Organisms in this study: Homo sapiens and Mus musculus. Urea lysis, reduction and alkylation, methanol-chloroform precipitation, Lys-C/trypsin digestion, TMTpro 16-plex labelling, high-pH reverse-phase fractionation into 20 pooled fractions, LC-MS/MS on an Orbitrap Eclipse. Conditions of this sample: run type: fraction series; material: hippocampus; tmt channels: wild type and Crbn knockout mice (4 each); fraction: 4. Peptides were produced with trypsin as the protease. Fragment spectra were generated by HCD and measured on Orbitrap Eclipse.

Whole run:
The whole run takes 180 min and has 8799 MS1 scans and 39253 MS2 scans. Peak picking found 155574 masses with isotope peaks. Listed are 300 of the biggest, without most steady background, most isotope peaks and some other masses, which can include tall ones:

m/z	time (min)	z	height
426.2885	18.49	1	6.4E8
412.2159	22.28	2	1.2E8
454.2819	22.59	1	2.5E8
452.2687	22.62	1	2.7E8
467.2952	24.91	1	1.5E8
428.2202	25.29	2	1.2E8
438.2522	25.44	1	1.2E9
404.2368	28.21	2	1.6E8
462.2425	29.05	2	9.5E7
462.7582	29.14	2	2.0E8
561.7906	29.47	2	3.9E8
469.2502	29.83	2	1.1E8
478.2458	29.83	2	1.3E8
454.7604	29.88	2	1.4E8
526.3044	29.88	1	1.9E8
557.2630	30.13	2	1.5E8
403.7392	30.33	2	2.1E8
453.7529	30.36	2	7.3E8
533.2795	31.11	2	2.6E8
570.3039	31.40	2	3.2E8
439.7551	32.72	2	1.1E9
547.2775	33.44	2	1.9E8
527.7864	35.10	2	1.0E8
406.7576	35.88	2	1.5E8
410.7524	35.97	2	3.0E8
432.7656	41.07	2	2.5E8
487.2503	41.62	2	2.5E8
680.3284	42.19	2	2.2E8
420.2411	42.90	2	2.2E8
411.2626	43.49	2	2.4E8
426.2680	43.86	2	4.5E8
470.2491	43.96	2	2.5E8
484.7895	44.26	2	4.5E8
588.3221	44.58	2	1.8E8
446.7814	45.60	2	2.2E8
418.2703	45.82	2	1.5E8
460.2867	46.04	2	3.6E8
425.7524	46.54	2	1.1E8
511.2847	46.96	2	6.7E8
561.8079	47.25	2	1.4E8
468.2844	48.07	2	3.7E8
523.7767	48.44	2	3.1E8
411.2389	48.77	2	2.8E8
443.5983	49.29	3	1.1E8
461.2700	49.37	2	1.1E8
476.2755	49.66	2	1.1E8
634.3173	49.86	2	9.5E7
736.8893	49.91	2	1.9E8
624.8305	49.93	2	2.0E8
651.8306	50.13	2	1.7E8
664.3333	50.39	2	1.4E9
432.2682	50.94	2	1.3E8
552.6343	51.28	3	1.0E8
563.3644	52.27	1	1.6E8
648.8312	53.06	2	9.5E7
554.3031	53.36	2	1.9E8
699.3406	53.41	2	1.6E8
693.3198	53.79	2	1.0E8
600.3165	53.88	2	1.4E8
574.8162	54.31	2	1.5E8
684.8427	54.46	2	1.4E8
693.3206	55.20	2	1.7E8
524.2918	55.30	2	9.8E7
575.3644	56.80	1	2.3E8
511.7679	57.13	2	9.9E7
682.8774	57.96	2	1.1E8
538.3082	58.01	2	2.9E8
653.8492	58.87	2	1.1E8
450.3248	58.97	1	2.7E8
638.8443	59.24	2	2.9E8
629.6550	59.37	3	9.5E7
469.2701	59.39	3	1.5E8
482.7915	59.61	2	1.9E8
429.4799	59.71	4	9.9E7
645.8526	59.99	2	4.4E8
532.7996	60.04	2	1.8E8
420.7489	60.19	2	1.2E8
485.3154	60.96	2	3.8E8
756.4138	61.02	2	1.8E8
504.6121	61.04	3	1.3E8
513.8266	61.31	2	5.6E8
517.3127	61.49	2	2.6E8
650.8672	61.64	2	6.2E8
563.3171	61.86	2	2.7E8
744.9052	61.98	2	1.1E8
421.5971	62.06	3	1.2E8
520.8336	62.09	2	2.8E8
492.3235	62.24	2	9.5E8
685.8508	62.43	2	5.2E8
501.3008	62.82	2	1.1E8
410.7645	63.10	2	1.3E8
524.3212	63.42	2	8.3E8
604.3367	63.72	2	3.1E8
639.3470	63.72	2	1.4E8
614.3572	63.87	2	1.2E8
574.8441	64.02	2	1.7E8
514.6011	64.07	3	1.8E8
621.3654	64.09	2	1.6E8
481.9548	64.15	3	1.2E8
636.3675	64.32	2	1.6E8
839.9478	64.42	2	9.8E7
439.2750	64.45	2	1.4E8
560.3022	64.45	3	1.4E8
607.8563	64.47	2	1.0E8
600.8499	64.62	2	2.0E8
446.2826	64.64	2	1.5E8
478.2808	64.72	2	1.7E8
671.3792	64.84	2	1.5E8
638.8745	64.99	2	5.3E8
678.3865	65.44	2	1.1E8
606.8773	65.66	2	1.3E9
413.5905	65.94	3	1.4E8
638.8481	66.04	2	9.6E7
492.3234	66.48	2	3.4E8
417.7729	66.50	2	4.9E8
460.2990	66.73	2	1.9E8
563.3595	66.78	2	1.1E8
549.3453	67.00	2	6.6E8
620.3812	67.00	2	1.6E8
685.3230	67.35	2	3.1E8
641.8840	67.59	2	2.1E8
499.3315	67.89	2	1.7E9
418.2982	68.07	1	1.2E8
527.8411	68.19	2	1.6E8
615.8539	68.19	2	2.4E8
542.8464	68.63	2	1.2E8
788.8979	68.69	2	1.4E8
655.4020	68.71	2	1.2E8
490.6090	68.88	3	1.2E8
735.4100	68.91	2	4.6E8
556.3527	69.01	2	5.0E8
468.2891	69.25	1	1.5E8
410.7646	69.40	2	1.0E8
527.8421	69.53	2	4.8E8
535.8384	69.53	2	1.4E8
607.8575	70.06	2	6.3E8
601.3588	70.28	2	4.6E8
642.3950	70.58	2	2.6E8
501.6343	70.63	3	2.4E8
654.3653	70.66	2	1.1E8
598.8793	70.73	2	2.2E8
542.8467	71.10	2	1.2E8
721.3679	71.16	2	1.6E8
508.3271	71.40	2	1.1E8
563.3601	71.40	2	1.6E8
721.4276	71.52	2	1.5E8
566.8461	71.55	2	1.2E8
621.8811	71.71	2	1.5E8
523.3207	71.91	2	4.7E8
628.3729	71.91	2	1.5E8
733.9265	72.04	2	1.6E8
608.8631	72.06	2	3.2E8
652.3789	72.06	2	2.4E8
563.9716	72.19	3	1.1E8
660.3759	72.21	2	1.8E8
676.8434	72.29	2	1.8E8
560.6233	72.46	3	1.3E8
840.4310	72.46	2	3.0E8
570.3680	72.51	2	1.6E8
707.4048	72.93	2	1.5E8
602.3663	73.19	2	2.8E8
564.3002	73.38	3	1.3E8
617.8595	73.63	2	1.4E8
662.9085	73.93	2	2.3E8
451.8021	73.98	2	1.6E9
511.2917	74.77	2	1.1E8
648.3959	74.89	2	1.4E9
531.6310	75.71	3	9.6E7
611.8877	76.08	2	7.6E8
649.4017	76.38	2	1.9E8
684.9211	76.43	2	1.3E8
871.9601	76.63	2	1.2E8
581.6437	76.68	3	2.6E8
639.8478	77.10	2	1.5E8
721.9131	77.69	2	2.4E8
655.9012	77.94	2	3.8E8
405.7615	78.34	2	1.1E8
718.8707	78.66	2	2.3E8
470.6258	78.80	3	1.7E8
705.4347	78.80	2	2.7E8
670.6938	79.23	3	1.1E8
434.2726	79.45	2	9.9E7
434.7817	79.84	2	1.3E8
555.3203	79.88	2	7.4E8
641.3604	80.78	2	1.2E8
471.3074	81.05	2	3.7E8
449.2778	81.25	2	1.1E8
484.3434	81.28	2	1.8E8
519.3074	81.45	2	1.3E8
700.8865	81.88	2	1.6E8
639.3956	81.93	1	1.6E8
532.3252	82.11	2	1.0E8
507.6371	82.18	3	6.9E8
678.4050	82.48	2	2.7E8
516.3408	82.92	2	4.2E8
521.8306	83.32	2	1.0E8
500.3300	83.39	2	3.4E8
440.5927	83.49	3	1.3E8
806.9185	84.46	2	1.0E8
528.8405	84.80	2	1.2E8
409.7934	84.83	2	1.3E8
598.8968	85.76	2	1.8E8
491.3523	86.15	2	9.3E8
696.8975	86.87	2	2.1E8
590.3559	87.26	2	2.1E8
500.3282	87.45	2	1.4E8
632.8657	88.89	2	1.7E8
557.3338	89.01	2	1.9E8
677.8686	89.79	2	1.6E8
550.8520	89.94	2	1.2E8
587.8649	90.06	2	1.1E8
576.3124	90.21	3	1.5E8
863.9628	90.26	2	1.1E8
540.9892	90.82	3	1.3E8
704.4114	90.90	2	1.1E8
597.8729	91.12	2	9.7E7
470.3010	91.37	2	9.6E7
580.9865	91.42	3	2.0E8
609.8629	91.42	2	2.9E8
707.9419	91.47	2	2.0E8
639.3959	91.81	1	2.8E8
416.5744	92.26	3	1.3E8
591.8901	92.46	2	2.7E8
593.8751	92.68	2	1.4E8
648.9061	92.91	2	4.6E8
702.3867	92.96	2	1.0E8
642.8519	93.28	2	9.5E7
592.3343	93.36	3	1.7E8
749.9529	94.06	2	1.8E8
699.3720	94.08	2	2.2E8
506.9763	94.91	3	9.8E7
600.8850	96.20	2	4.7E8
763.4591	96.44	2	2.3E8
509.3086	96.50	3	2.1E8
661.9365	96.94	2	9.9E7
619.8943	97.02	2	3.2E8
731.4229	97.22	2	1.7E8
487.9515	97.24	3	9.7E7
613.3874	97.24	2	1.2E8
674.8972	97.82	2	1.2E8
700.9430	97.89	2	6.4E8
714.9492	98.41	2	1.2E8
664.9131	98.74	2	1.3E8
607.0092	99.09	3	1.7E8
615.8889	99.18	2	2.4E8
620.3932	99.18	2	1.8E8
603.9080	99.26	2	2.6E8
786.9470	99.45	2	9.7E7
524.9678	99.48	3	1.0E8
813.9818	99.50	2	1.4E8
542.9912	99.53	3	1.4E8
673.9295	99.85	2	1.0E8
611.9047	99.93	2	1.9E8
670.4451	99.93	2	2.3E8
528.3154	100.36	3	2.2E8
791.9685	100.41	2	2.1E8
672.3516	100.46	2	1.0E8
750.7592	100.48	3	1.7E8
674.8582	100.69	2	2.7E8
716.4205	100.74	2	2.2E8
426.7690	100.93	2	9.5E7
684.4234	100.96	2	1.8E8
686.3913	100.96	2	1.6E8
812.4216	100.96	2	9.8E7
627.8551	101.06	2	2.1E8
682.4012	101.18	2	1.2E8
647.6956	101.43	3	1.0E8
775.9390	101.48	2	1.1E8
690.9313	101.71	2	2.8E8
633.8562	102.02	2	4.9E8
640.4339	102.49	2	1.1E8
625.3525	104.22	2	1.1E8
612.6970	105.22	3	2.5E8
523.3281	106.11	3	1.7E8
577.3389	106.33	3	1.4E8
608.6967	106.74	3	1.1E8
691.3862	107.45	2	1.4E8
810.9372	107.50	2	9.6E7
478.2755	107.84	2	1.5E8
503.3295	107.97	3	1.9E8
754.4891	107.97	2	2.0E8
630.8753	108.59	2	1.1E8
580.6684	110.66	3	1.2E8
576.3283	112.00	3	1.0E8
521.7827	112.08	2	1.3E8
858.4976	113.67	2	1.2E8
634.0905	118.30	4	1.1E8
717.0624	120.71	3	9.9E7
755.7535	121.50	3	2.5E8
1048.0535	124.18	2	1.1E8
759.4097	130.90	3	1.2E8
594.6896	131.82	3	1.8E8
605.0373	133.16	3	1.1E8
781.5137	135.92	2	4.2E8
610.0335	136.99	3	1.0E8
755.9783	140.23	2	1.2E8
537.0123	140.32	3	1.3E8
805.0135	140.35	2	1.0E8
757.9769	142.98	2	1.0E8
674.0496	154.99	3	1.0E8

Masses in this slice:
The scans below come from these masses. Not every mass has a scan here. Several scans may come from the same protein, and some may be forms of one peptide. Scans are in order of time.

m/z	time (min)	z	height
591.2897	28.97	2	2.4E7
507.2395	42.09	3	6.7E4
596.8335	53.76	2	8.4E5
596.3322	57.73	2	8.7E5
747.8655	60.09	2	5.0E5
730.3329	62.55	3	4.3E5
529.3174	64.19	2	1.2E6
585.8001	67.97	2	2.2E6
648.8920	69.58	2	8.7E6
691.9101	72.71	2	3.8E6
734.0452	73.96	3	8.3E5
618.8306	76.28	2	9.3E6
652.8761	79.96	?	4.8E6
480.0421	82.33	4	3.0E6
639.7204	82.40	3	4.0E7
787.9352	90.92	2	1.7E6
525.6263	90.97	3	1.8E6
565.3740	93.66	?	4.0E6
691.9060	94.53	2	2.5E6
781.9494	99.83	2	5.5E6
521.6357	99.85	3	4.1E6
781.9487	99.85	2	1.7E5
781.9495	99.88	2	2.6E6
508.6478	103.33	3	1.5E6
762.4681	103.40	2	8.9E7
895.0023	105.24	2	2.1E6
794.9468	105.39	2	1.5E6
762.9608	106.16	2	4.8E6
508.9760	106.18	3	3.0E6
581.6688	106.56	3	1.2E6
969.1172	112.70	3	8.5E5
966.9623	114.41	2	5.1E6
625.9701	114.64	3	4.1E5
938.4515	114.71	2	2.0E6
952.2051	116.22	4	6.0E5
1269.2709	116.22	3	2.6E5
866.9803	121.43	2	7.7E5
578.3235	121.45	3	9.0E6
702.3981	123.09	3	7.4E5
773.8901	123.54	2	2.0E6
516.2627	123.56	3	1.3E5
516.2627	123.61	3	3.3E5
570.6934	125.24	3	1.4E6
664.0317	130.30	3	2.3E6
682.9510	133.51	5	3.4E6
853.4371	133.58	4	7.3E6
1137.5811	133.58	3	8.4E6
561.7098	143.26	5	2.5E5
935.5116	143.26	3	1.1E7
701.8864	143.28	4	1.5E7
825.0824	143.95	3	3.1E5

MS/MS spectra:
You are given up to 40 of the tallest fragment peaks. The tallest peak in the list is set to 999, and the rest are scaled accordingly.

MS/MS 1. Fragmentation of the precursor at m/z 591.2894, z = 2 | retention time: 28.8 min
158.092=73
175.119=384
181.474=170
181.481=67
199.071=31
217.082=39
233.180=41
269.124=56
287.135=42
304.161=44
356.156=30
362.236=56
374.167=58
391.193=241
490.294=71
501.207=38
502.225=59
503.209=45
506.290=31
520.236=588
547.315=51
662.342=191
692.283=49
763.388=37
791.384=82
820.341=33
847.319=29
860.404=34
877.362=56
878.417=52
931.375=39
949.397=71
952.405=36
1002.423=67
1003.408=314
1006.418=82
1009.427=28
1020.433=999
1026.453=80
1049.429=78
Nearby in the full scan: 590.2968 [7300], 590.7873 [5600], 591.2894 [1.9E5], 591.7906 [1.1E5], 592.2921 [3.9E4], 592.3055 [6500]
Potential peptides:
* [+304.2071]-GQGDESER | 0.99
Peak assignments:
158.092 → y1-NH3
175.119 → y1
199.071 → int(ES-H2O)
217.082 → int(ES)
287.135 → y2-NH3
304.161 → y2
362.236 → b1
374.167 → y3-NH3
391.193 → y3
490.294 → b2
502.225 → y4-H2O
503.209 → y4-NH3
520.236 → y4
547.315 → b3
662.342 → b4
692.283 → y6
763.388 → a5
791.384 → b5
820.341 → y7
860.404 → b6-H2O
878.417 → b6

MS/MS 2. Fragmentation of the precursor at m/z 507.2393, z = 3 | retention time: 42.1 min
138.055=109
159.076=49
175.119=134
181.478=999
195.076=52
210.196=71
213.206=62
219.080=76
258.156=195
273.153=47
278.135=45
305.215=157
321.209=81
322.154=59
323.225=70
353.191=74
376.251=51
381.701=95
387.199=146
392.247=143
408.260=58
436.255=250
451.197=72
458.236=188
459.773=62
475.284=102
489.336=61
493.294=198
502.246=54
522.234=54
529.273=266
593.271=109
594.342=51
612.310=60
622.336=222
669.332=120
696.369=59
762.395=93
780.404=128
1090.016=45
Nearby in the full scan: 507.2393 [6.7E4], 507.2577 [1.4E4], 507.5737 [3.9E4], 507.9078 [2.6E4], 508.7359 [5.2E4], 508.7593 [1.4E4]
Potential peptides:
* [+304.2071]-STETGM[+15.9949]AAEM[+15.9949]R | 0.99
Peak assignments:
175.119 → y1
258.156 → y2-CH4SO
305.215 → tag ion
322.154 → y2
387.199 → y3-CH4SO
392.247 → b1
451.197 → y3
458.236 → y4-CH4SO
475.284 → b2-H2O
493.294 → b2
522.234 → y4
529.273 → y5-CH4SO
593.271 → y5
594.342 → a3
622.336 → b3
762.395 → b5-H2O
780.404 → b5

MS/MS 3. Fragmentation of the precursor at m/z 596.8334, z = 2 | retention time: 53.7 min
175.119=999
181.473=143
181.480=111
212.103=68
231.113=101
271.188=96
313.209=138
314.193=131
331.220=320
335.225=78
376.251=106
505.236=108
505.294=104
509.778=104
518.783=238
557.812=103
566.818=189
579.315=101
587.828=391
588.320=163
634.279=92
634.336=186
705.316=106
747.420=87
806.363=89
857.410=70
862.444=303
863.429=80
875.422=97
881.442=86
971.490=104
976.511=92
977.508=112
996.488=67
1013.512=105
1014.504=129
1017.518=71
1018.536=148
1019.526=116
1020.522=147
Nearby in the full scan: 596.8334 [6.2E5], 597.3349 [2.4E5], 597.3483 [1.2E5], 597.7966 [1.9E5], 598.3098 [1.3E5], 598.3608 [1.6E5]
Potential peptides:
* [+304.2071]-AEELDRR | 0.80
Peak assignments:
175.119 → y1
313.209 → y2-H2O
314.193 → y2-NH3
331.220 → y2
376.251 → b1
505.294 → b2
509.778 → b6++
587.828 → precursor-H2O++
588.320 → precursor-NH3++
634.336 → b3
747.420 → b4
862.444 → b5

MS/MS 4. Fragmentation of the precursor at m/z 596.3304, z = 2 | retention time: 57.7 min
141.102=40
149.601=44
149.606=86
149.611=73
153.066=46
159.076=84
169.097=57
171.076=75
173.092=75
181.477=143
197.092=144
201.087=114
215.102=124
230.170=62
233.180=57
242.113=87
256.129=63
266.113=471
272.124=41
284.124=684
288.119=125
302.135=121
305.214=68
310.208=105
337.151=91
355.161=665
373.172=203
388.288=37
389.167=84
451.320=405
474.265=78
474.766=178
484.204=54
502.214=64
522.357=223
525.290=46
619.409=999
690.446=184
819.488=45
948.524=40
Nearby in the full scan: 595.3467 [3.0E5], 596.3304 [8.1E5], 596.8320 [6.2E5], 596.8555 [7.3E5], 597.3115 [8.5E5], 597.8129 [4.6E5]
Potential peptides:
* [+42.0106]-ATSAEAPAK[+304.2071] | 0.99
Peak assignments:
141.102 → int(AP-CO)
159.076 → int(SA)
169.097 → int(AP)
173.092 → int(AE-CO)
197.092 → b2-H2O
201.087 → int(AE)
215.102 → b2
272.124 → int(AEA)
284.124 → b3-H2O
288.119 → int(SAE)
302.135 → b3
305.214 → tag ion
355.161 → b4-H2O
373.172 → b4
389.167 → int(TSAE)
451.320 → y1
484.204 → b5-H2O
502.214 → b5
522.357 → y2
619.409 → y3
690.446 → y4
819.488 → y5

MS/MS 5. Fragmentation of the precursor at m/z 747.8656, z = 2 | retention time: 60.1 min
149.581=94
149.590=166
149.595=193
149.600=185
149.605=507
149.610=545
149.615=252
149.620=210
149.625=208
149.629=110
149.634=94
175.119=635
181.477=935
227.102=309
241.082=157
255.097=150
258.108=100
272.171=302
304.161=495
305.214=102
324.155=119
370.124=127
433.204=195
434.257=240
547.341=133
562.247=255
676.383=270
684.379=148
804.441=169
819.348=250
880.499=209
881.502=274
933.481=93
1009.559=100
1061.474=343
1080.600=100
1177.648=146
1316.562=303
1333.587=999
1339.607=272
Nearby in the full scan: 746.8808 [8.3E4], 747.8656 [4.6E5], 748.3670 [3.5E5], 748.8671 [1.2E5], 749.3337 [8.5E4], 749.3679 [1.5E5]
Potential peptides:
* [+304.2071]-ELEQEEEER | 0.99
Peak assignments:
175.119 → y1
304.161 → y2
305.214 → tag ion
433.204 → y3
434.257 → b1
547.341 → b2
562.247 → y4
676.383 → b3
804.441 → b4
819.348 → y6
933.481 → b5
1061.474 → y8

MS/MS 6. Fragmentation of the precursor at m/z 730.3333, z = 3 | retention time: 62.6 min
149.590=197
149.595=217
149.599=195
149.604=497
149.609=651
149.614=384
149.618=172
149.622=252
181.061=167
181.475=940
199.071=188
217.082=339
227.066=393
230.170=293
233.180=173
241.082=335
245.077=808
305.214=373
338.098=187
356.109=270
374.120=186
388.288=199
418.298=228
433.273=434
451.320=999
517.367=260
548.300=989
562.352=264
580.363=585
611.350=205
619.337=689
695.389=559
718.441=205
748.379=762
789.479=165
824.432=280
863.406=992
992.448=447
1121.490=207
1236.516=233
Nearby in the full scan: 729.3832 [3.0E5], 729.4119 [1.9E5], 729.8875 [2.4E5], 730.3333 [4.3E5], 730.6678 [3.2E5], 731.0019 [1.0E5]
Potential peptides:
* [+304.2071]-QDAEDEEDEEDEK[+304.2071] | 0.99
Peak assignments:
217.082 → int(ED-CO)
227.066 → int(ED-H2O)
245.077 → int(ED)
305.214 → tag ion
356.109 → int(EDE-H2O)
374.120 → int(EDE)
433.273 → b1
451.320 → y1
548.300 → b2
562.352 → y2-H2O
580.363 → y2
619.337 → b3
695.389 → y3
748.379 → b4
824.432 → y4
863.406 → b5
992.448 → b6
1121.490 → b7
1236.516 → b8

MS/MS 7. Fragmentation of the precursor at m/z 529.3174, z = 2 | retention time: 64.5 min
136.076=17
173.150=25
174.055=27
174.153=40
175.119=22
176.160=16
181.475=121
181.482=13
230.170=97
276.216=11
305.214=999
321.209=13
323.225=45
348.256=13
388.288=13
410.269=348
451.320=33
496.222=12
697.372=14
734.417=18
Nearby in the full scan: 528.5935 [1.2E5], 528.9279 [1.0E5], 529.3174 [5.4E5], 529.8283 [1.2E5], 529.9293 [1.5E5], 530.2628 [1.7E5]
Potential peptides: no confident match

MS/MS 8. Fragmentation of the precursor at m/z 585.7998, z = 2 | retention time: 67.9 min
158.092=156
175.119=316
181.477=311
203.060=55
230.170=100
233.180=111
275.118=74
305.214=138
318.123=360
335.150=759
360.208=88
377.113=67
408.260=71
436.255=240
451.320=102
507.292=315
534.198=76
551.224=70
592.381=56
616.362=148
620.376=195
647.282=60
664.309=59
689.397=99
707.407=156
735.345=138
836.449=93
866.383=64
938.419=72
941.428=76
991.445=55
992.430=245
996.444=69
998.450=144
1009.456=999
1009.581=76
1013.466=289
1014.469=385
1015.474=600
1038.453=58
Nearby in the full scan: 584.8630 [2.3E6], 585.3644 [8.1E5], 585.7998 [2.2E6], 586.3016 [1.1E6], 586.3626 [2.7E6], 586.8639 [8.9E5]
Potential peptides:
* [+304.2071]-MALSEC[+57.0215]R | 0.99
Peak assignments:
158.092 → y1-NH3
175.119 → y1
305.214 → tag ion
318.123 → y2-NH3
335.150 → y2
377.113 → int(SEC[+57.0215])
408.260 → a1
436.255 → b1
507.292 → b2
534.198 → y4-NH3
551.224 → y4
592.381 → a3
620.376 → b3
647.282 → y5-NH3
664.309 → y5
689.397 → b4-H2O
707.407 → b4
735.345 → y6
836.449 → b5

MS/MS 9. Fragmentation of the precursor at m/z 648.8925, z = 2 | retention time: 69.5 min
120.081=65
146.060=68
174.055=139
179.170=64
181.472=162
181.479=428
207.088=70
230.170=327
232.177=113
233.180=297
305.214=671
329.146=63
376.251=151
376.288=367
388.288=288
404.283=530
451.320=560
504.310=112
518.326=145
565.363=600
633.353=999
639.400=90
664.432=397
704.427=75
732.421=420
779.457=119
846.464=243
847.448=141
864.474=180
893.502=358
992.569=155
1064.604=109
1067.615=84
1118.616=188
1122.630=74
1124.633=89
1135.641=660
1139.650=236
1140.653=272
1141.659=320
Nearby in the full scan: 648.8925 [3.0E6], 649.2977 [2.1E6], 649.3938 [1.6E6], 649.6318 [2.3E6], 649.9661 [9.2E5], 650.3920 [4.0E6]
Potential peptides:
* [+304.2071]-AADAVNK[+304.2071] | 0.60
Peak assignments:
305.214 → tag ion
376.251 → b1
451.320 → y1
565.363 → y2
633.353 → b4
664.432 → y3
704.427 → a5
732.421 → b5
846.464 → b6

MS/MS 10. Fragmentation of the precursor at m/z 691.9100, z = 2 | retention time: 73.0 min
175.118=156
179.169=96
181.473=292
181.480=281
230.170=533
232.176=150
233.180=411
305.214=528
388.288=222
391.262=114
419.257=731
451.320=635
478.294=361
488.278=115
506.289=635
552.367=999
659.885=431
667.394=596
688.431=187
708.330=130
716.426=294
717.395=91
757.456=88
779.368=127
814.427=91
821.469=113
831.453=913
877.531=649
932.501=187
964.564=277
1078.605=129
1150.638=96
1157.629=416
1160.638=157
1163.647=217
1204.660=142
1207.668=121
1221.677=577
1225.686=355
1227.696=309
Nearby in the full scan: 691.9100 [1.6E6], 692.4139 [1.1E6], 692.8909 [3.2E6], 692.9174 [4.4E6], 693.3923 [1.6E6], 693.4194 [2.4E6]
Potential peptides:
* [+304.2071]-NSPIN[+0.9840]TK[+304.2071] | 0.99
Peak assignments:
305.214 → tag ion
391.262 → a1
419.257 → b1
451.320 → y1
478.294 → a2
488.278 → b2-H2O
506.289 → b2
552.367 → y2
667.394 → y3
688.431 → a4
716.426 → b4
814.427 → b5-NH3
831.453 → b5
877.531 → y5
932.501 → b6
964.564 → y6

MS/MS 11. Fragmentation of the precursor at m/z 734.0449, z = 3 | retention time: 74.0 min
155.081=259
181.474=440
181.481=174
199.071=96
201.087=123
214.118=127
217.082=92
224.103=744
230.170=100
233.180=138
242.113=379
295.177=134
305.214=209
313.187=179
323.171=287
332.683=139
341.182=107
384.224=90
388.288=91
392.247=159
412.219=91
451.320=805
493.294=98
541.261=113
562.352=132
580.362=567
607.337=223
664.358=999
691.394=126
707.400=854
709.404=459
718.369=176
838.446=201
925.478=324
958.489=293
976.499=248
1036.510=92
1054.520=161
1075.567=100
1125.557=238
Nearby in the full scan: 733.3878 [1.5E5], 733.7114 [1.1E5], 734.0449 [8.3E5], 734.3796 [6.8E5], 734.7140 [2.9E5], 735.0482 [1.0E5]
Potential peptides:
* [+304.2071]-STNGAPGSVAESEEEK[+304.2071] | 0.99
Peak assignments:
155.081 → int(PG)
199.071 → int(ES-H2O)
201.087 → int(AE)
217.082 → int(ES)
224.103 → int(PGS-H2O)
242.113 → int(PGS)
305.214 → tag ion
341.182 → int(PGSV)
392.247 → b1
412.219 → int(PGSVA)
451.320 → y1
493.294 → b2
541.261 → int(PGSVAE)
562.352 → y2-H2O
580.362 → y2
607.337 → b3
664.358 → b4
691.394 → y3-H2O
709.404 → y3
718.369 → b5-NH3
838.446 → y4
925.478 → y5
958.489 → b8-H2O
976.499 → b8
1036.510 → y6-H2O
1054.520 → y6
1075.567 → b9
1125.557 → y7

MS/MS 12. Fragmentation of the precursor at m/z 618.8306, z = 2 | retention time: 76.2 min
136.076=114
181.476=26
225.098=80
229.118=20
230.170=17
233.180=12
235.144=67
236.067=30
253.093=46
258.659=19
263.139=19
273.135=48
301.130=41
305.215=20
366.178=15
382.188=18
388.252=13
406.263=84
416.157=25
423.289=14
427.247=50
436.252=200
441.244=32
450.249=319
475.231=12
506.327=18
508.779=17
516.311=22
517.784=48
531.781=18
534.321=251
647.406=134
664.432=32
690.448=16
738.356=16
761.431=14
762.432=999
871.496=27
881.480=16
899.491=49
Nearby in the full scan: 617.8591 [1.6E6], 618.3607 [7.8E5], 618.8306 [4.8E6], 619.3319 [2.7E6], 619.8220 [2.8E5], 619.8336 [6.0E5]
Potential peptides:
* [+304.2071]-TQIDHYVG | 0.99
Peak assignments:
136.076 → imm Y
225.098 → int(DH-CO)
229.118 → int(ID)
235.144 → int(YV-CO)
253.093 → int(DH)
263.139 → int(YV)
273.135 → int(HY-CO)
301.130 → int(HY)
305.215 → tag ion
366.178 → int(IDH)
406.263 → b1
416.157 → int(DHY)
441.244 → b5-H2O++
450.249 → b5++
475.231 → y4
506.327 → a2
516.311 → b2-H2O
531.781 → b6++
534.321 → b2
647.406 → b3
762.432 → b4
871.496 → a5
881.480 → b5-H2O
899.491 → b5

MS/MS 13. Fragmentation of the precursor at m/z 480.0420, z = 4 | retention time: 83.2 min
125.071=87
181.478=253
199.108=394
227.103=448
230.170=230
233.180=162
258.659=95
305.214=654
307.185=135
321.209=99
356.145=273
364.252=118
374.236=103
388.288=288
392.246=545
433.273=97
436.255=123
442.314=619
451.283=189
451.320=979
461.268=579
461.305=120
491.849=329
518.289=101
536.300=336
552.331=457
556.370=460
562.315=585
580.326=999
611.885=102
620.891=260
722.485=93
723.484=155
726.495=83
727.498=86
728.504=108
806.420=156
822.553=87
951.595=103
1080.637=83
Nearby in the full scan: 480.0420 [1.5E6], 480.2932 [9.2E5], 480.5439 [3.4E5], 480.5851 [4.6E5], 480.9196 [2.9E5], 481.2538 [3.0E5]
Potential peptides:
* [+304.2071]-SSTPEEVK[+304.2071]K[+304.2071] | 0.99
Peak assignments:
199.108 → int(TP)
227.103 → int(PE)
305.214 → tag ion
356.145 → int(PEE)
364.252 → a1
392.246 → b1
442.314 → y2++
451.283 → a2
451.320 → y1
461.268 → b2-H2O
491.849 → y3++
552.331 → a3
556.370 → y4++
562.315 → b3-H2O
580.326 → b3
611.885 → y5-H2O++
620.891 → y5++
806.420 → b5

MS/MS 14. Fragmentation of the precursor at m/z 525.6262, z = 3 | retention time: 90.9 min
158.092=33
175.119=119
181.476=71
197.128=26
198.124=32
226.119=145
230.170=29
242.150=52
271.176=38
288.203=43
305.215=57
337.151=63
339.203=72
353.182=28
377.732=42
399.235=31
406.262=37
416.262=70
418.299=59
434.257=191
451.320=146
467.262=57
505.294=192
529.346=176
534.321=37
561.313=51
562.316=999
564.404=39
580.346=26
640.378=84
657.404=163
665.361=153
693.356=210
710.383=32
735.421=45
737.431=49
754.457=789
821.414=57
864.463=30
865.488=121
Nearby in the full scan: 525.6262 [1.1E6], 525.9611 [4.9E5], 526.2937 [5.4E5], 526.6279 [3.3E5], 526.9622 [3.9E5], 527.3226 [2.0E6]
Potential peptides:
* [+304.2071]-EAGMQPQLQIR | 0.99
Peak assignments:
158.092 → y1-NH3
175.119 → y1
198.124 → int(QP-CO)
226.119 → int(QP)
242.150 → int(QL)
271.176 → y2-NH3
288.203 → y2
305.215 → tag ion
339.203 → int(PQL)
377.732 → y6++
399.235 → y3-NH3
406.262 → a1
416.262 → y3
434.257 → b1
467.262 → int(QPQL)
505.294 → b2
529.346 → y4
534.321 → a3
562.316 → b3
580.346 → int(PQLQI)
640.378 → y5-NH3
657.404 → y5
665.361 → a4
693.356 → b4
737.431 → y6-NH3
754.457 → y6
821.414 → b5
865.488 → y7-NH3

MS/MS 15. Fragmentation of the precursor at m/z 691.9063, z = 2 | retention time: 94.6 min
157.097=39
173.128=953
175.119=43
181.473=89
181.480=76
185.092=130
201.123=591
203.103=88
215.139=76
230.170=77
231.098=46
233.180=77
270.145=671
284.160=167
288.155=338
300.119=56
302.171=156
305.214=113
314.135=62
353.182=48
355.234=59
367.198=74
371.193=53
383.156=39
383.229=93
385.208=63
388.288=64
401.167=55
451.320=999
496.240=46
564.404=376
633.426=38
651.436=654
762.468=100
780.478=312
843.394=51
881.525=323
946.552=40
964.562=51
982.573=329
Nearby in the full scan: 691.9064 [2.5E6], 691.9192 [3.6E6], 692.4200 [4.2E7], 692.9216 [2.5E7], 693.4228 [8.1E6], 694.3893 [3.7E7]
Potential peptides: unknown

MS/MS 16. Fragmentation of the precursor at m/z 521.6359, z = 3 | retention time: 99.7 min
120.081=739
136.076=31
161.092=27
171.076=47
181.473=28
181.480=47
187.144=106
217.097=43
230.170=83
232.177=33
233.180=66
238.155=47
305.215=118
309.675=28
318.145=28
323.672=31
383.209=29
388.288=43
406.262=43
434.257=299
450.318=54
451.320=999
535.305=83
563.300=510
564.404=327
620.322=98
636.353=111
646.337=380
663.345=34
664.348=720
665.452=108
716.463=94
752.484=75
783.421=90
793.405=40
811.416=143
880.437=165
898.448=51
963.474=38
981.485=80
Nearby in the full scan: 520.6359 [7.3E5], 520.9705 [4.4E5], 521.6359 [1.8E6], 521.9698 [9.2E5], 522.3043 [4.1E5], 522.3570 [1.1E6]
Potential peptides:
* [+304.2071]-EETFSTLK[+304.2071] | 0.99
Peak assignments:
120.081 → imm F
305.215 → tag ion
406.262 → a1
434.257 → b1
451.320 → y1
535.305 → a2
563.300 → b2
564.404 → y2
636.353 → a3
646.337 → b3-H2O
664.348 → b3
665.452 → y3
752.484 → y4
783.421 → a4
793.405 → b4-H2O
811.416 → b4
880.437 → b5-H2O
898.448 → b5
981.485 → b6-H2O

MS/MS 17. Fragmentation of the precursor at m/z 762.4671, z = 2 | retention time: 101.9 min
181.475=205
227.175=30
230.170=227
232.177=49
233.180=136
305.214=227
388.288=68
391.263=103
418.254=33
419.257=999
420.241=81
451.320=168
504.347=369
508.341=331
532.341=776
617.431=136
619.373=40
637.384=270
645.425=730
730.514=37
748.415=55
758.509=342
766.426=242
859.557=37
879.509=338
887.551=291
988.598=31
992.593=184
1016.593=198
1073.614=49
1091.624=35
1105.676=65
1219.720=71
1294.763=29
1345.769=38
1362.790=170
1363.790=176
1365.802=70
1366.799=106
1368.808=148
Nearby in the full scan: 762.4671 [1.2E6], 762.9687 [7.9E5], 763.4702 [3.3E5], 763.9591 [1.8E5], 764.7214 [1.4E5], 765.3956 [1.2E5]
Potential peptides:
* [+304.2071]-NIILEEGK[+304.2071] | 0.99
Peak assignments:
227.175 → int(II)
305.214 → tag ion
391.263 → a1
419.257 → b1
451.320 → y1
504.347 → a2
508.341 → y2
532.341 → b2
617.431 → a3
619.373 → y3-H2O
637.384 → y3
645.425 → b3
730.514 → a4
748.415 → y4-H2O
758.509 → b4
766.426 → y4
859.557 → a5
879.509 → y5
887.551 → b5
988.598 → a6
992.593 → y6
1016.593 → b6
1073.614 → b7
1105.676 → y7

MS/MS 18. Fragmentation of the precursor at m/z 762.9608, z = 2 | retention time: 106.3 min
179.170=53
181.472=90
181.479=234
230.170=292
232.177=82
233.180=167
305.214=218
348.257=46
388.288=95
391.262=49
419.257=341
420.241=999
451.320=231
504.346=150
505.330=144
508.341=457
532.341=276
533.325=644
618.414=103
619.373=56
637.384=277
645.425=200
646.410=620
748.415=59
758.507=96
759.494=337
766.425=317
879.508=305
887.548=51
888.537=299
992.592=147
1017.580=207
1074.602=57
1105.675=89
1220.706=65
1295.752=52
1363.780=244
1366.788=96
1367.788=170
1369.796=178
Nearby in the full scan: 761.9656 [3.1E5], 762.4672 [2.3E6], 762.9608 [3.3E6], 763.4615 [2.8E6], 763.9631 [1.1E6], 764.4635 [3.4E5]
Against scan 17, the neutral mass is about 0.99 Da heavier. Recurring here: that scan's y1, y2, y3, y4, y5, y6 and y7. Moved by the same mass: scan 17's b1 to 420.241, b2 to 533.325, b3 to 646.410, b4 to 759.494, b5 to 888.537.
Potential peptides:
* [+304.2071]-N[+0.9840]IILEEGK[+304.2071] | 0.99
Peak assignments:
305.214 → tag ion
420.241 → b1
451.320 → y1
505.330 → a2
508.341 → y2
533.325 → b2
618.414 → a3
619.373 → y3-H2O
637.384 → y3
646.410 → b3
748.415 → y4-H2O
759.494 → b4
766.425 → y4
879.508 → y5
888.537 → b5
992.592 → y6
1017.580 → b6
1074.602 → b7
1105.675 → y7

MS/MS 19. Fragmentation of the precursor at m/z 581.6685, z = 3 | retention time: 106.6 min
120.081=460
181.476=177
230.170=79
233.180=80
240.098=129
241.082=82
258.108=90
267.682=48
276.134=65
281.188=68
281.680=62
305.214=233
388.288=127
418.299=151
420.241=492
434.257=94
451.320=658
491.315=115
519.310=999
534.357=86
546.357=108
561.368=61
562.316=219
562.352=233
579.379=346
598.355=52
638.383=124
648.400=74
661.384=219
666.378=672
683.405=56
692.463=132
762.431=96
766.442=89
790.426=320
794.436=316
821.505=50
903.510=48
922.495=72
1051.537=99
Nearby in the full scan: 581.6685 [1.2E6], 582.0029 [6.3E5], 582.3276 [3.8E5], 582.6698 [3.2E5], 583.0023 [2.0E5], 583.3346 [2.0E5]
Potential peptides:
* [+304.2071]-DVFQQEIQK[+304.2071] | 0.99
Peak assignments:
120.081 → imm F
240.098 → int(QE-H2O)
258.108 → int(QE)
276.134 → int(FQ)
281.680 → y2-NH3++
305.214 → tag ion
420.241 → b1
451.320 → y1
491.315 → a2
519.310 → b2
561.368 → y2-H2O
562.352 → y2-NH3
579.379 → y2
638.383 → a3
666.378 → b3
692.463 → y3
766.442 → a4
794.436 → b4
821.505 → y4
922.495 → b5
1051.537 → b6

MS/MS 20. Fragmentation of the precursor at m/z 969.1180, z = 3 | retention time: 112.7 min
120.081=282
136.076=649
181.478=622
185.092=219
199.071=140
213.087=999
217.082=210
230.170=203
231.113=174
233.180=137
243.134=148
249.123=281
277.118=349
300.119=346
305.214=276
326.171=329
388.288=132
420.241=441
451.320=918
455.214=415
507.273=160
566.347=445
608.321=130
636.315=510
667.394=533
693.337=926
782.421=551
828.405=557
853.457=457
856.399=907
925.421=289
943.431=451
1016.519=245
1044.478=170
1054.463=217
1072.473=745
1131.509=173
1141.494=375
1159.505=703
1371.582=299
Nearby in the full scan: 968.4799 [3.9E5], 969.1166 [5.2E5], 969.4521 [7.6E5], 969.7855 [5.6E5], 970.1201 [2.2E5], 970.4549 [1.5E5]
Potential peptides:
* [+304.2071]-DSEGYSESPDLEFEYADTDK[+304.2071] | 0.99
Peak assignments:
120.081 → imm F
136.076 → imm Y
185.092 → int(SP)
199.071 → int(SE-H2O)
213.087 → int(PD)
217.082 → int(SE)
243.134 → int(LE)
249.123 → int(EF-CO)
277.118 → int(EF)
300.119 → int(SPD)
305.214 → tag ion
326.171 → int(PDL)
420.241 → b1
451.320 → y1
455.214 → int(PDLE)
507.273 → b2
566.347 → y2
608.321 → a3
636.315 → b3
667.394 → y3
693.337 → b4
782.421 → y4
828.405 → a5
853.457 → y5
856.399 → b5
925.421 → b6-H2O
943.431 → b6
1016.519 → y6
1044.478 → a7
1054.463 → b7-H2O
1072.473 → b7
1131.509 → a8
1141.494 → b8-H2O
1159.505 → b8
1371.582 → b10

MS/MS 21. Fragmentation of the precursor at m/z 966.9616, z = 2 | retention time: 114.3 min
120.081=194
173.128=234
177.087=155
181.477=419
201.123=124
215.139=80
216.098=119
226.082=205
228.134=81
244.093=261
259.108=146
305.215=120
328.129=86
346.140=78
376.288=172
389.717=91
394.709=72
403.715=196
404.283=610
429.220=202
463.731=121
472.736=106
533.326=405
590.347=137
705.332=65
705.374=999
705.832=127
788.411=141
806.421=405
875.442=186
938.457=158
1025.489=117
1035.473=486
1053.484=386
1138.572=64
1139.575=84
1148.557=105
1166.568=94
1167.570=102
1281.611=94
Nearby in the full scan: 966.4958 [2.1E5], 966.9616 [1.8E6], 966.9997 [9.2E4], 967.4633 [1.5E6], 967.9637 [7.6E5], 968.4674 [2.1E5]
Potential peptides:
* [+304.2071]-VEGDTC[+57.0215]SLNEFSITG | 0.99
Peak assignments:
120.081 → imm F
173.128 → int(SL-CO)
177.087 → y2
201.123 → int(SL)
215.139 → int(IT)
216.098 → int(NE-CO)
226.082 → int(NE-H2O)
228.134 → int(LN)
244.093 → int(NE)
305.215 → tag ion
376.288 → a1
404.283 → b1
533.326 → b2
590.347 → b3
705.374 → b4
788.411 → b5-H2O
806.421 → b5
1025.489 → a7
1035.473 → b7-H2O
1053.484 → b7
1138.572 → a8
1139.575 → a8 isotope
1148.557 → b8-H2O
1166.568 → b8
1167.570 → b8 isotope

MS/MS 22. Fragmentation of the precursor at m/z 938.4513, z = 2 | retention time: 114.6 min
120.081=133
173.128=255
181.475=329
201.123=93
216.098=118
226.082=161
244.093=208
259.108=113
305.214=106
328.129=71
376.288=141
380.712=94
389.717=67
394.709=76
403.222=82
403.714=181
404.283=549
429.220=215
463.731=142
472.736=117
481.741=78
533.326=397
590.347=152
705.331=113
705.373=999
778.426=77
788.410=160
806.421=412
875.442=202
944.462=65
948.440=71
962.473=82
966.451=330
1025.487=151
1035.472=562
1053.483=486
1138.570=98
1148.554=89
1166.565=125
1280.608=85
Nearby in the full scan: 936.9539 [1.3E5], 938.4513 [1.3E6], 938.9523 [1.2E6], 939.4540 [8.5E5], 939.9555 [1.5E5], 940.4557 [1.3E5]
Against scan 21, this peptide measures about 57.02 Da lighter. The peaks in common include scan 21's b1, b2, b3, b4, b5, b7 and b8.
Potential peptides:
* [+304.2071]-VEGDTC[+57.0215]SLNEFSIT | 0.99
Peak assignments:
120.081 → imm F
173.128 → int(SL-CO)
201.123 → int(SL)
216.098 → int(NE-CO)
226.082 → int(NE-H2O)
244.093 → int(NE)
305.214 → tag ion
376.288 → a1
404.283 → b1
533.326 → b2
590.347 → b3
705.373 → b4
778.426 → a5
788.410 → b5-H2O
806.421 → b5
948.440 → b6-H2O
966.451 → b6
1025.487 → a7
1035.472 → b7-H2O
1053.483 → b7
1138.570 → a8
1148.554 → b8-H2O
1166.565 → b8
1280.608 → b9

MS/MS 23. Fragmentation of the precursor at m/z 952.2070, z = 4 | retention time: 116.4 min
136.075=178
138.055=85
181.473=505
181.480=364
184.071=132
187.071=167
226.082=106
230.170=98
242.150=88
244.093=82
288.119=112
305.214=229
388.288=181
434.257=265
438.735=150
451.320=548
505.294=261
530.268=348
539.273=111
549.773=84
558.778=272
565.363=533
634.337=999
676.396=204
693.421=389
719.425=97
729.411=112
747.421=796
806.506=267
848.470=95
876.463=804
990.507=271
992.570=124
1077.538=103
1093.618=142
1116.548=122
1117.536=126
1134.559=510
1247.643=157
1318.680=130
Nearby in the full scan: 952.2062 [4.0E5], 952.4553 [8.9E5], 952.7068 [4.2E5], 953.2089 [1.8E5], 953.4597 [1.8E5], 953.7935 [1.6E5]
Potential peptides:
* [+304.2071]-EAELENSGLALYDGNDDADGETETGEIQNK[+304.2071] | 0.99
Peak assignments:
136.075 → imm Y
187.071 → int(DA)
226.082 → int(EN-H2O)
242.150 → int(IQ)
244.093 → int(EN)
288.119 → int(GET)
305.214 → tag ion
434.257 → b1
451.320 → y1
505.294 → b2
565.363 → y2
634.337 → b3
676.396 → y3-NH3
693.421 → y3
719.425 → a4
729.411 → b4-H2O
747.421 → b4
806.506 → y4
848.470 → a5
876.463 → b5
990.507 → b6
992.570 → y6
1077.538 → b7
1093.618 → y7
1116.548 → b8-H2O
1117.536 → b8-NH3
1134.559 → b8
1247.643 → b9
1318.680 → b10

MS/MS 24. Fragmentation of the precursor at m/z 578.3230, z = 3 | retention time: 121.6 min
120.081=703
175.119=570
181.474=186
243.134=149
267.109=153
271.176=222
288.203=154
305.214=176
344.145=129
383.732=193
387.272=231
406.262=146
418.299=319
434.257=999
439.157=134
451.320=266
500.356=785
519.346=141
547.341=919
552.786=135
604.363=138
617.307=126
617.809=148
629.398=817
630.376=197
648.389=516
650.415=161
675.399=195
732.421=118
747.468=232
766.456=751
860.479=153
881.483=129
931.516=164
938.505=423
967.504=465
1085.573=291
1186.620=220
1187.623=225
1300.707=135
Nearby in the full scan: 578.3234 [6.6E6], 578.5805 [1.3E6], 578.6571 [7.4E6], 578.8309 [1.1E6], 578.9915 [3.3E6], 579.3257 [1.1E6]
Potential peptides:
* [+304.2071]-ELTFGDHELVIR | 0.99
Peak assignments:
120.081 → imm F
175.119 → y1
243.134 → int(EL)
267.109 → int(HE)
271.176 → y2-NH3
288.203 → y2
305.214 → tag ion
383.732 → y6++
387.272 → y3
406.262 → a1
434.257 → b1
439.157 → int(GDHE)
500.356 → y4
519.346 → a2
547.341 → b2
552.786 → b7++
617.307 → b8++
617.809 → b8++ isotope
629.398 → y5
630.376 → b3-H2O
648.389 → b3
766.456 → y6
881.483 → y7
938.505 → y8
967.504 → b6
1085.573 → y9
1186.620 → y10
1187.623 → y10 isotope

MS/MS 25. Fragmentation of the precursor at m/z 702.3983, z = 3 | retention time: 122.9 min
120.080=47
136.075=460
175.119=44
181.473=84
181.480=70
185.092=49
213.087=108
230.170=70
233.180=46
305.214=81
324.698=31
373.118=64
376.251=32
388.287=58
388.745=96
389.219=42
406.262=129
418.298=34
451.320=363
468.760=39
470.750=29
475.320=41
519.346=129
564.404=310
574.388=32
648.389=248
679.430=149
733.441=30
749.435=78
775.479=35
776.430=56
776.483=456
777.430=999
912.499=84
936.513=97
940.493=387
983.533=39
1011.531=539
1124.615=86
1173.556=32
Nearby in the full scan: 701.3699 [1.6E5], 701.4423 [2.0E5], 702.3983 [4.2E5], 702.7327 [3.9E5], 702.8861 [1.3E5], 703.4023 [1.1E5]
Potential peptides:
* [+304.2071]-QALC[+57.0215]YALSFPPTK[+304.2071] with an M+1 precursor | 0.50
Peak assignments:
120.080 → imm F
136.075 → imm Y
305.214 → tag ion
451.320 → y1
749.435 → a4
777.430 → b4
912.499 → a5
940.493 → b5
983.533 → a6
1011.531 → b6
1124.615 → b7

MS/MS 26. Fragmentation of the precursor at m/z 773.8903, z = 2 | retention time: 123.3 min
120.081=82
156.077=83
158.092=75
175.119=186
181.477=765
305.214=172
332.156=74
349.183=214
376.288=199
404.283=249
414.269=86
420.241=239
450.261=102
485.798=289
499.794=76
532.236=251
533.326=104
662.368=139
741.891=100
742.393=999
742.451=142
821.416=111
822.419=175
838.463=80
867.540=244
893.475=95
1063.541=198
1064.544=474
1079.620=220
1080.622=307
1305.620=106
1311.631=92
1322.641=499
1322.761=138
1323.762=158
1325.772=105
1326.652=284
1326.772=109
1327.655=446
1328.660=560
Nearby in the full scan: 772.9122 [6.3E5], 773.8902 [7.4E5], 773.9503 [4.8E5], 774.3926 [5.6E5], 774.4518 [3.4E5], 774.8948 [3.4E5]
Potential peptides:
* [+304.2071]-DIEM[+15.9949]FLESSR | 0.90
Peak assignments:
120.081 → imm F
158.092 → y1-NH3
175.119 → y1
305.214 → tag ion
332.156 → y3-NH3
349.183 → y3
420.241 → b1
533.326 → b2
662.368 → b3
741.891 → precursor-CH4SO++
821.416 → y7-CH4SO
1063.541 → y9-CH4SO

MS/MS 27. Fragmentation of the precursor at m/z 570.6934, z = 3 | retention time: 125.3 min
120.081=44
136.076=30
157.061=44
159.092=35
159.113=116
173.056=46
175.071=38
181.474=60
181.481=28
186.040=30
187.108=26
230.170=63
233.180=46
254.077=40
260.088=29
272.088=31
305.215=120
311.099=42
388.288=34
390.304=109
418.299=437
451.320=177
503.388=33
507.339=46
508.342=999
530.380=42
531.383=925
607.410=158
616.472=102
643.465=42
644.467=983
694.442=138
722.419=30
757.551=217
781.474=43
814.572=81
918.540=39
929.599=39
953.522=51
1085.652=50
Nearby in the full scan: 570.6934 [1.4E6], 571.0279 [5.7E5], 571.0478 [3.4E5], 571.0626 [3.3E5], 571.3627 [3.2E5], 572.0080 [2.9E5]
Potential peptides:
* [+304.2071]-LLIIGN[+0.9840]SSVGK[+304.2071] | 0.35
* [+304.2071]-LLLIGN[+0.9840]SSVGK[+304.2071] | 0.30
* [+304.2071]-ILIIGN[+0.9840]SSVGK[+304.2071] | 0.30
Peak assignments, taking the likeliest candidate:
157.061 → int(SS-H2O)
159.113 → int(SV-CO)
173.056 → int(GN[+0.9840])
175.071 → int(SS)
187.108 → int(SV)
260.088 → int(GN[+0.9840]S)
305.215 → tag ion
390.304 → a1
418.299 → b1
451.320 → y1
503.388 → a2
508.342 → y2
531.383 → b2
607.410 → y3
616.472 → a3
644.467 → b3
694.442 → y4
757.551 → b4
781.474 → y5
814.572 → b5
929.599 → b6
953.522 → y7
1085.652 → b8-H2O

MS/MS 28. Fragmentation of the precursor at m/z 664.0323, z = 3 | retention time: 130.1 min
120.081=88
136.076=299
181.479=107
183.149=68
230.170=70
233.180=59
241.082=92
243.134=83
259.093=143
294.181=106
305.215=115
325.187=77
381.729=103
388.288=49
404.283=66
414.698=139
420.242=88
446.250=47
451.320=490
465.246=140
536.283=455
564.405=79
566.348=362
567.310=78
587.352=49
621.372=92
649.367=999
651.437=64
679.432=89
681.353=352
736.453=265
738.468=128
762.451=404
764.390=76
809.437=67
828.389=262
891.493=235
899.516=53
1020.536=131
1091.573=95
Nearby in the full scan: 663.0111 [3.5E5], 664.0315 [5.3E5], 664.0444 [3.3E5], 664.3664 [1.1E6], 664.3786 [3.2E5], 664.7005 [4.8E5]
Potential peptides:
* [+304.2071]-C[+57.0215]ALIEEAYGLDK[+304.2071] | 0.99
Peak assignments:
136.076 → imm Y
241.082 → int(EE-H2O)
243.134 → int(IE)
259.093 → int(EE)
305.215 → tag ion
451.320 → y1
465.246 → b1
536.283 → b2
566.348 → y2
621.372 → a3
649.367 → b3
679.432 → y3
736.453 → y4
762.451 → b4
891.493 → b5
899.516 → y5
1020.536 → b6
1091.573 → b7

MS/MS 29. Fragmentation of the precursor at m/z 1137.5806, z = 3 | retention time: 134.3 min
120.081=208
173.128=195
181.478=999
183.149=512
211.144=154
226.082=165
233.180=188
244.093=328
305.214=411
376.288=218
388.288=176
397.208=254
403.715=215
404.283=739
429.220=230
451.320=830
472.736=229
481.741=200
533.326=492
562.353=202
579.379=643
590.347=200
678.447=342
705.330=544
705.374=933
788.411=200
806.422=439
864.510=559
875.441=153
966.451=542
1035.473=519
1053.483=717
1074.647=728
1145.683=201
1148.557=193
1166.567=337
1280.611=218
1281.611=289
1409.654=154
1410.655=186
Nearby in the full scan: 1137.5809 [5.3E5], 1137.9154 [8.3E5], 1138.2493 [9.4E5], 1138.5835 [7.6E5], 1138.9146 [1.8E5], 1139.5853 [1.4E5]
Relative to scan 21, the neutral mass is about 1477.81 Da heavier. Recurring here: that scan's b1, b2, b3, b4, b5, b7 and b8.
Potential peptides:
* [+304.2071]-VEGDTC[+57.0215]SLNEFSITGSTYAPIGEVQK[+304.2071] | 0.99
Peak assignments:
120.081 → imm F
183.149 → int(PI-CO)
211.144 → int(PI)
226.082 → int(NE-H2O)
244.093 → int(NE)
305.214 → tag ion
376.288 → a1
397.208 → int(PIGE)
404.283 → b1
451.320 → y1
533.326 → b2
562.353 → a3
579.379 → y2
590.347 → b3
678.447 → y3
705.374 → b4
788.411 → b5-H2O
806.422 → b5
864.510 → y5
966.451 → b6
1035.473 → b7-H2O
1053.483 → b7
1074.647 → y7
1145.683 → y8
1148.557 → b8-H2O
1166.567 → b8
1280.611 → b9
1281.611 → b9 isotope
1409.654 → b10
1410.655 → b10 isotope

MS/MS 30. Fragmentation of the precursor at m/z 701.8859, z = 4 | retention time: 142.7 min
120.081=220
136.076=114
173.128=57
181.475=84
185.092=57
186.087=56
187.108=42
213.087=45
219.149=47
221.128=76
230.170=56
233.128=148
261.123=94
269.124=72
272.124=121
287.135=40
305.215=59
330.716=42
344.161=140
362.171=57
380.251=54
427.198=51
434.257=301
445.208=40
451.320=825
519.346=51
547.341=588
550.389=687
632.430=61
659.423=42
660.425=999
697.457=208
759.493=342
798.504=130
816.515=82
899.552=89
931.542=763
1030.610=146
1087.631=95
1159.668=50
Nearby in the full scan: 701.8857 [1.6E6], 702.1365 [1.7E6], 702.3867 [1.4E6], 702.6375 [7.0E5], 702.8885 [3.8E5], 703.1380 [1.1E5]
Potential peptides:
* [+304.2071]-EILVGDVGQTVDDPYTTFVK[+304.2071] | 0.99
Peak assignments:
120.081 → imm F
136.076 → imm Y
185.092 → int(DP-CO)
186.087 → int(GQ)
213.087 → int(DP)
233.128 → int(PY-CO)
261.123 → int(PY)
269.124 → int(GQT-H2O)
272.124 → int(VGD)
287.135 → int(GQT)
305.215 → tag ion
344.161 → int(PYT-H2O)
362.171 → int(PYT)
434.257 → b1
451.320 → y1
519.346 → a2
547.341 → b2
550.389 → y2
632.430 → a3
660.425 → b3
697.457 → y3
759.493 → b4
798.504 → y4
816.515 → b5
899.552 → y5
931.542 → b6
1030.610 → b7
1087.631 → b8
1159.668 → y7

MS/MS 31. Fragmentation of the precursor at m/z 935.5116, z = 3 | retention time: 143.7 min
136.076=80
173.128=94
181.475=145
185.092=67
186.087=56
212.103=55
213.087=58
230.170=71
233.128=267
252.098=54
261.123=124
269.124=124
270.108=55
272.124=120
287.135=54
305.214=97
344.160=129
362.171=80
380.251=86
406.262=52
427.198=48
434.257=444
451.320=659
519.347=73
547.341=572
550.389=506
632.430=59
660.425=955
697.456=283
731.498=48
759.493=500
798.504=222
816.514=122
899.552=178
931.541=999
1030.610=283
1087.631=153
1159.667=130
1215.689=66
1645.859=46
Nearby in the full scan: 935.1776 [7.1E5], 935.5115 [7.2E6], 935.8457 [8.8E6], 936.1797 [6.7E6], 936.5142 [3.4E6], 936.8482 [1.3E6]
The same neutral mass as scan 30, in a different charge state. Shared peaks include that scan's b7, b8, y1, y2, y3, y4, y5 and y7.
Potential peptides:
* [+304.2071]-EILVGDVGQTVDDPYTTFVK[+304.2071] | 0.99
Peak assignments:
136.076 → imm Y
185.092 → int(DP-CO)
186.087 → int(GQ)
213.087 → int(DP)
233.128 → int(PY-CO)
261.123 → int(PY)
269.124 → int(GQT-H2O)
272.124 → int(VGD)
287.135 → int(GQT)
305.214 → tag ion
344.160 → int(PYT-H2O)
362.171 → int(PYT)
406.262 → a1
434.257 → b1
451.320 → y1
519.347 → a2
547.341 → b2
550.389 → y2
632.430 → a3
660.425 → b3
697.456 → y3
731.498 → a4
759.493 → b4
798.504 → y4
816.514 → b5
899.552 → y5
931.541 → b6
1030.610 → b7
1087.631 → b8
1159.667 → y7
1215.689 → b9
1645.859 → b13

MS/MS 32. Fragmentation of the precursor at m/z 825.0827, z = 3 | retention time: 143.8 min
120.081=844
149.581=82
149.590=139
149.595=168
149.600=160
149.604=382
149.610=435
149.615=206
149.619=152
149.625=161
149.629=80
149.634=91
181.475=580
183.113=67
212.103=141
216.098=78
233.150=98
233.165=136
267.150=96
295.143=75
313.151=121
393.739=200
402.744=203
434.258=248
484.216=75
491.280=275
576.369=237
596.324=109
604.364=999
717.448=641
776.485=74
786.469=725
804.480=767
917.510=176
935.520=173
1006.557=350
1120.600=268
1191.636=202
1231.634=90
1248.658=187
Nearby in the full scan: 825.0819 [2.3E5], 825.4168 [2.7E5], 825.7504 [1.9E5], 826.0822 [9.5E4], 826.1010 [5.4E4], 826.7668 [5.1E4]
Potential peptides:
* [+304.2071]-EGLLSMANAGPNTNGSQFFIT | 0.99
Peak assignments:
120.081 → imm F
212.103 → int(PN)
216.098 → int(NT)
233.150 → y2
267.150 → int(FF-CO)
295.143 → int(FF)
313.151 → int(PNT)
434.258 → b1
484.216 → int(PNTNG)
491.280 → b2
576.369 → a3
604.364 → b3
717.448 → b4
776.485 → a5
786.469 → b5-H2O
804.480 → b5
917.510 → b6-H2O
935.520 → b6
1006.557 → b7
1120.600 → b8
1191.636 → b9
1231.634 → b10-NH3
1248.658 → b10

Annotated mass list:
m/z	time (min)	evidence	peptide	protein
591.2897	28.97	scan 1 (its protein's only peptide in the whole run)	[+304.2071]-GQGDESER	Kcnc1 (or a close relative) (rests on one peptide)
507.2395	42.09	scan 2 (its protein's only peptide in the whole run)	[+304.2071]-STETGM[+15.9949]AAEM[+15.9949]R	Rims1 (rests on one peptide)
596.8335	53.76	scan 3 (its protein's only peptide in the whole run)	[+304.2071]-AEELDRR (uncertain)	Scamp3, if the peptide is right (rests on one peptide)
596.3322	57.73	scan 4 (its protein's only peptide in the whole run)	[+42.0106]-ATSAEAPAK[+304.2071]	Krr1 (rests on one peptide)
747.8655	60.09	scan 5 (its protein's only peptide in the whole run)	[+304.2071]-ELEQEEEER	Crebbp (or a close relative) (rests on one peptide)
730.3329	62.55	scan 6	[+304.2071]-QDAEDEEDEEDEK[+304.2071]	Nudc
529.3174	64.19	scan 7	unknown	-
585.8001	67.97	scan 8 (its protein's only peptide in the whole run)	[+304.2071]-MALSEC[+57.0215]R	RPTOR (rests on one peptide)
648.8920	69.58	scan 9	[+304.2071]-AADAVNK[+304.2071] (uncertain)	-
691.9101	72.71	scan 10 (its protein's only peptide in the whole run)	[+304.2071]-NSPIN[+0.9840]TK[+304.2071]	Arpc5l (rests on one peptide)
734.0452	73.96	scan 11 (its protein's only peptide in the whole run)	[+304.2071]-STNGAPGSVAESEEEK[+304.2071]	Znf385b (rests on one peptide)
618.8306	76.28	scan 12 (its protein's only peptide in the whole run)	[+304.2071]-TQIDHYVG	Rtn3 (rests on one peptide)
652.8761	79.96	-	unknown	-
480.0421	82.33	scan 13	[+304.2071]-SSTPEEVK[+304.2071]K[+304.2071]	Cfl1
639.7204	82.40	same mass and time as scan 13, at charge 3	[+304.2071]-SSTPEEVK[+304.2071]K[+304.2071]	Cfl1
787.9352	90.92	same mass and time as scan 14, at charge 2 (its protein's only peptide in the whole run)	[+304.2071]-EAGMQPQLQIR	Hyou1 (rests on one peptide)
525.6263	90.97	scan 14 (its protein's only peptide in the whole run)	[+304.2071]-EAGMQPQLQIR	Hyou1 (rests on one peptide)
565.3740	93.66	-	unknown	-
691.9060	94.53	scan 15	unknown	-
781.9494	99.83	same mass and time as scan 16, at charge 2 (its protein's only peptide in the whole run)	[+304.2071]-EETFSTLK[+304.2071]	Rab22a (rests on one peptide)
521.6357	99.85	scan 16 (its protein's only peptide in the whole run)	[+304.2071]-EETFSTLK[+304.2071]	Rab22a (rests on one peptide)
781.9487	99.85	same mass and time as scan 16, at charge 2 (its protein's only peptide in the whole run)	[+304.2071]-EETFSTLK[+304.2071]	Rab22a (rests on one peptide)
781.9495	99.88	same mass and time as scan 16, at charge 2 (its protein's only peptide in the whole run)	[+304.2071]-EETFSTLK[+304.2071]	Rab22a (rests on one peptide)
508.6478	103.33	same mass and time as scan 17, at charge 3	[+304.2071]-NIILEEGK[+304.2071]	Cfl1
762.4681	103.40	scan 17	[+304.2071]-NIILEEGK[+304.2071]	Cfl1
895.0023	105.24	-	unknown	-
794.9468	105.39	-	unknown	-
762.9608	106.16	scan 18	[+304.2071]-N[+0.9840]IILEEGK[+304.2071]	Cfl1
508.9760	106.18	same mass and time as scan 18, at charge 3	[+304.2071]-N[+0.9840]IILEEGK[+304.2071]	Cfl1
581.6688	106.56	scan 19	[+304.2071]-DVFQQEIQK[+304.2071]	Akap9
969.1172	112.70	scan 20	[+304.2071]-DSEGYSESPDLEFEYADTDK[+304.2071]	Strip1
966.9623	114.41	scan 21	[+304.2071]-VEGDTC[+57.0215]SLNEFSITG	Atp2a2
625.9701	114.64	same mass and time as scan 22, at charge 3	[+304.2071]-VEGDTC[+57.0215]SLNEFSIT	Atp2a2
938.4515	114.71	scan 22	[+304.2071]-VEGDTC[+57.0215]SLNEFSIT	Atp2a2
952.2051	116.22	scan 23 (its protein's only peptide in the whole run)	[+304.2071]-EAELENSGLALYDGNDDADGETETGEIQNK[+304.2071]	Zcchc8 (rests on one peptide)
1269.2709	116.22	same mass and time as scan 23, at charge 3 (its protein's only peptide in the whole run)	[+304.2071]-EAELENSGLALYDGNDDADGETETGEIQNK[+304.2071]	Zcchc8 (rests on one peptide)
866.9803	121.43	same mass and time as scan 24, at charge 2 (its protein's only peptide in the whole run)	[+304.2071]-ELTFGDHELVIR	Slc9a6 (rests on one peptide)
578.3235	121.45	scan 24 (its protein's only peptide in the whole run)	[+304.2071]-ELTFGDHELVIR	Slc9a6 (rests on one peptide)
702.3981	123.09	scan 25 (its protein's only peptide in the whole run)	[+304.2071]-QALC[+57.0215]YALSFPPTK[+304.2071] with an M+1 precursor (uncertain)	ARHGEF17, if the peptide is right (rests on one peptide)
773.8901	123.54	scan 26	[+304.2071]-DIEM[+15.9949]FLESSR	Strip1
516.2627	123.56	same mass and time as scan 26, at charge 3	[+304.2071]-DIEM[+15.9949]FLESSR	Strip1
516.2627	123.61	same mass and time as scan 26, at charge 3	[+304.2071]-DIEM[+15.9949]FLESSR	Strip1
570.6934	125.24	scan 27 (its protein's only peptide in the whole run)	[+304.2071]-LLIIGN[+0.9840]SSVGK[+304.2071] (I or L uncertain)	Rab3b (or a close relative) (rests on one peptide)
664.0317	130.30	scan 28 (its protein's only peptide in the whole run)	[+304.2071]-C[+57.0215]ALIEEAYGLDK[+304.2071]	Kpna1 (or a close relative) (rests on one peptide)
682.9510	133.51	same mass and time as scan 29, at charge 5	[+304.2071]-VEGDTC[+57.0215]SLNEFSITGSTYAPIGEVQK[+304.2071]	Atp2a2
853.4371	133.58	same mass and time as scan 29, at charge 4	[+304.2071]-VEGDTC[+57.0215]SLNEFSITGSTYAPIGEVQK[+304.2071]	Atp2a2
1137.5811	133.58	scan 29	[+304.2071]-VEGDTC[+57.0215]SLNEFSITGSTYAPIGEVQK[+304.2071]	Atp2a2
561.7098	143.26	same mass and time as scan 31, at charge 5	[+304.2071]-EILVGDVGQTVDDPYTTFVK[+304.2071]	Cfl1
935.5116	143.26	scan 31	[+304.2071]-EILVGDVGQTVDDPYTTFVK[+304.2071]	Cfl1
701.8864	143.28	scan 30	[+304.2071]-EILVGDVGQTVDDPYTTFVK[+304.2071]	Cfl1
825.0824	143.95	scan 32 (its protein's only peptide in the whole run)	[+304.2071]-EGLLSMANAGPNTNGSQFFIT	Ppid (rests on one peptide)

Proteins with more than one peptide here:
- Scans 13, 17, 18, 30 and 31: 3 peptides of Cofilin-1 (Cfl1, P18760). These scans cover residues 23-31 and 46-73 of its 166 residues.
- Scans 20 and 26: 2 peptides of Striatin-interacting protein 1 (Strip1, Q8C079). These scans cover residues 58-77 and 432-441 of its 837 residues.
- Scans 21, 22 and 29: 3 peptides of Sarcoplasmic/endoplasmic reticulum calcium ATPase 2 (Atp2a2, O55143). These scans cover residues 372-397 of its 1044 residues.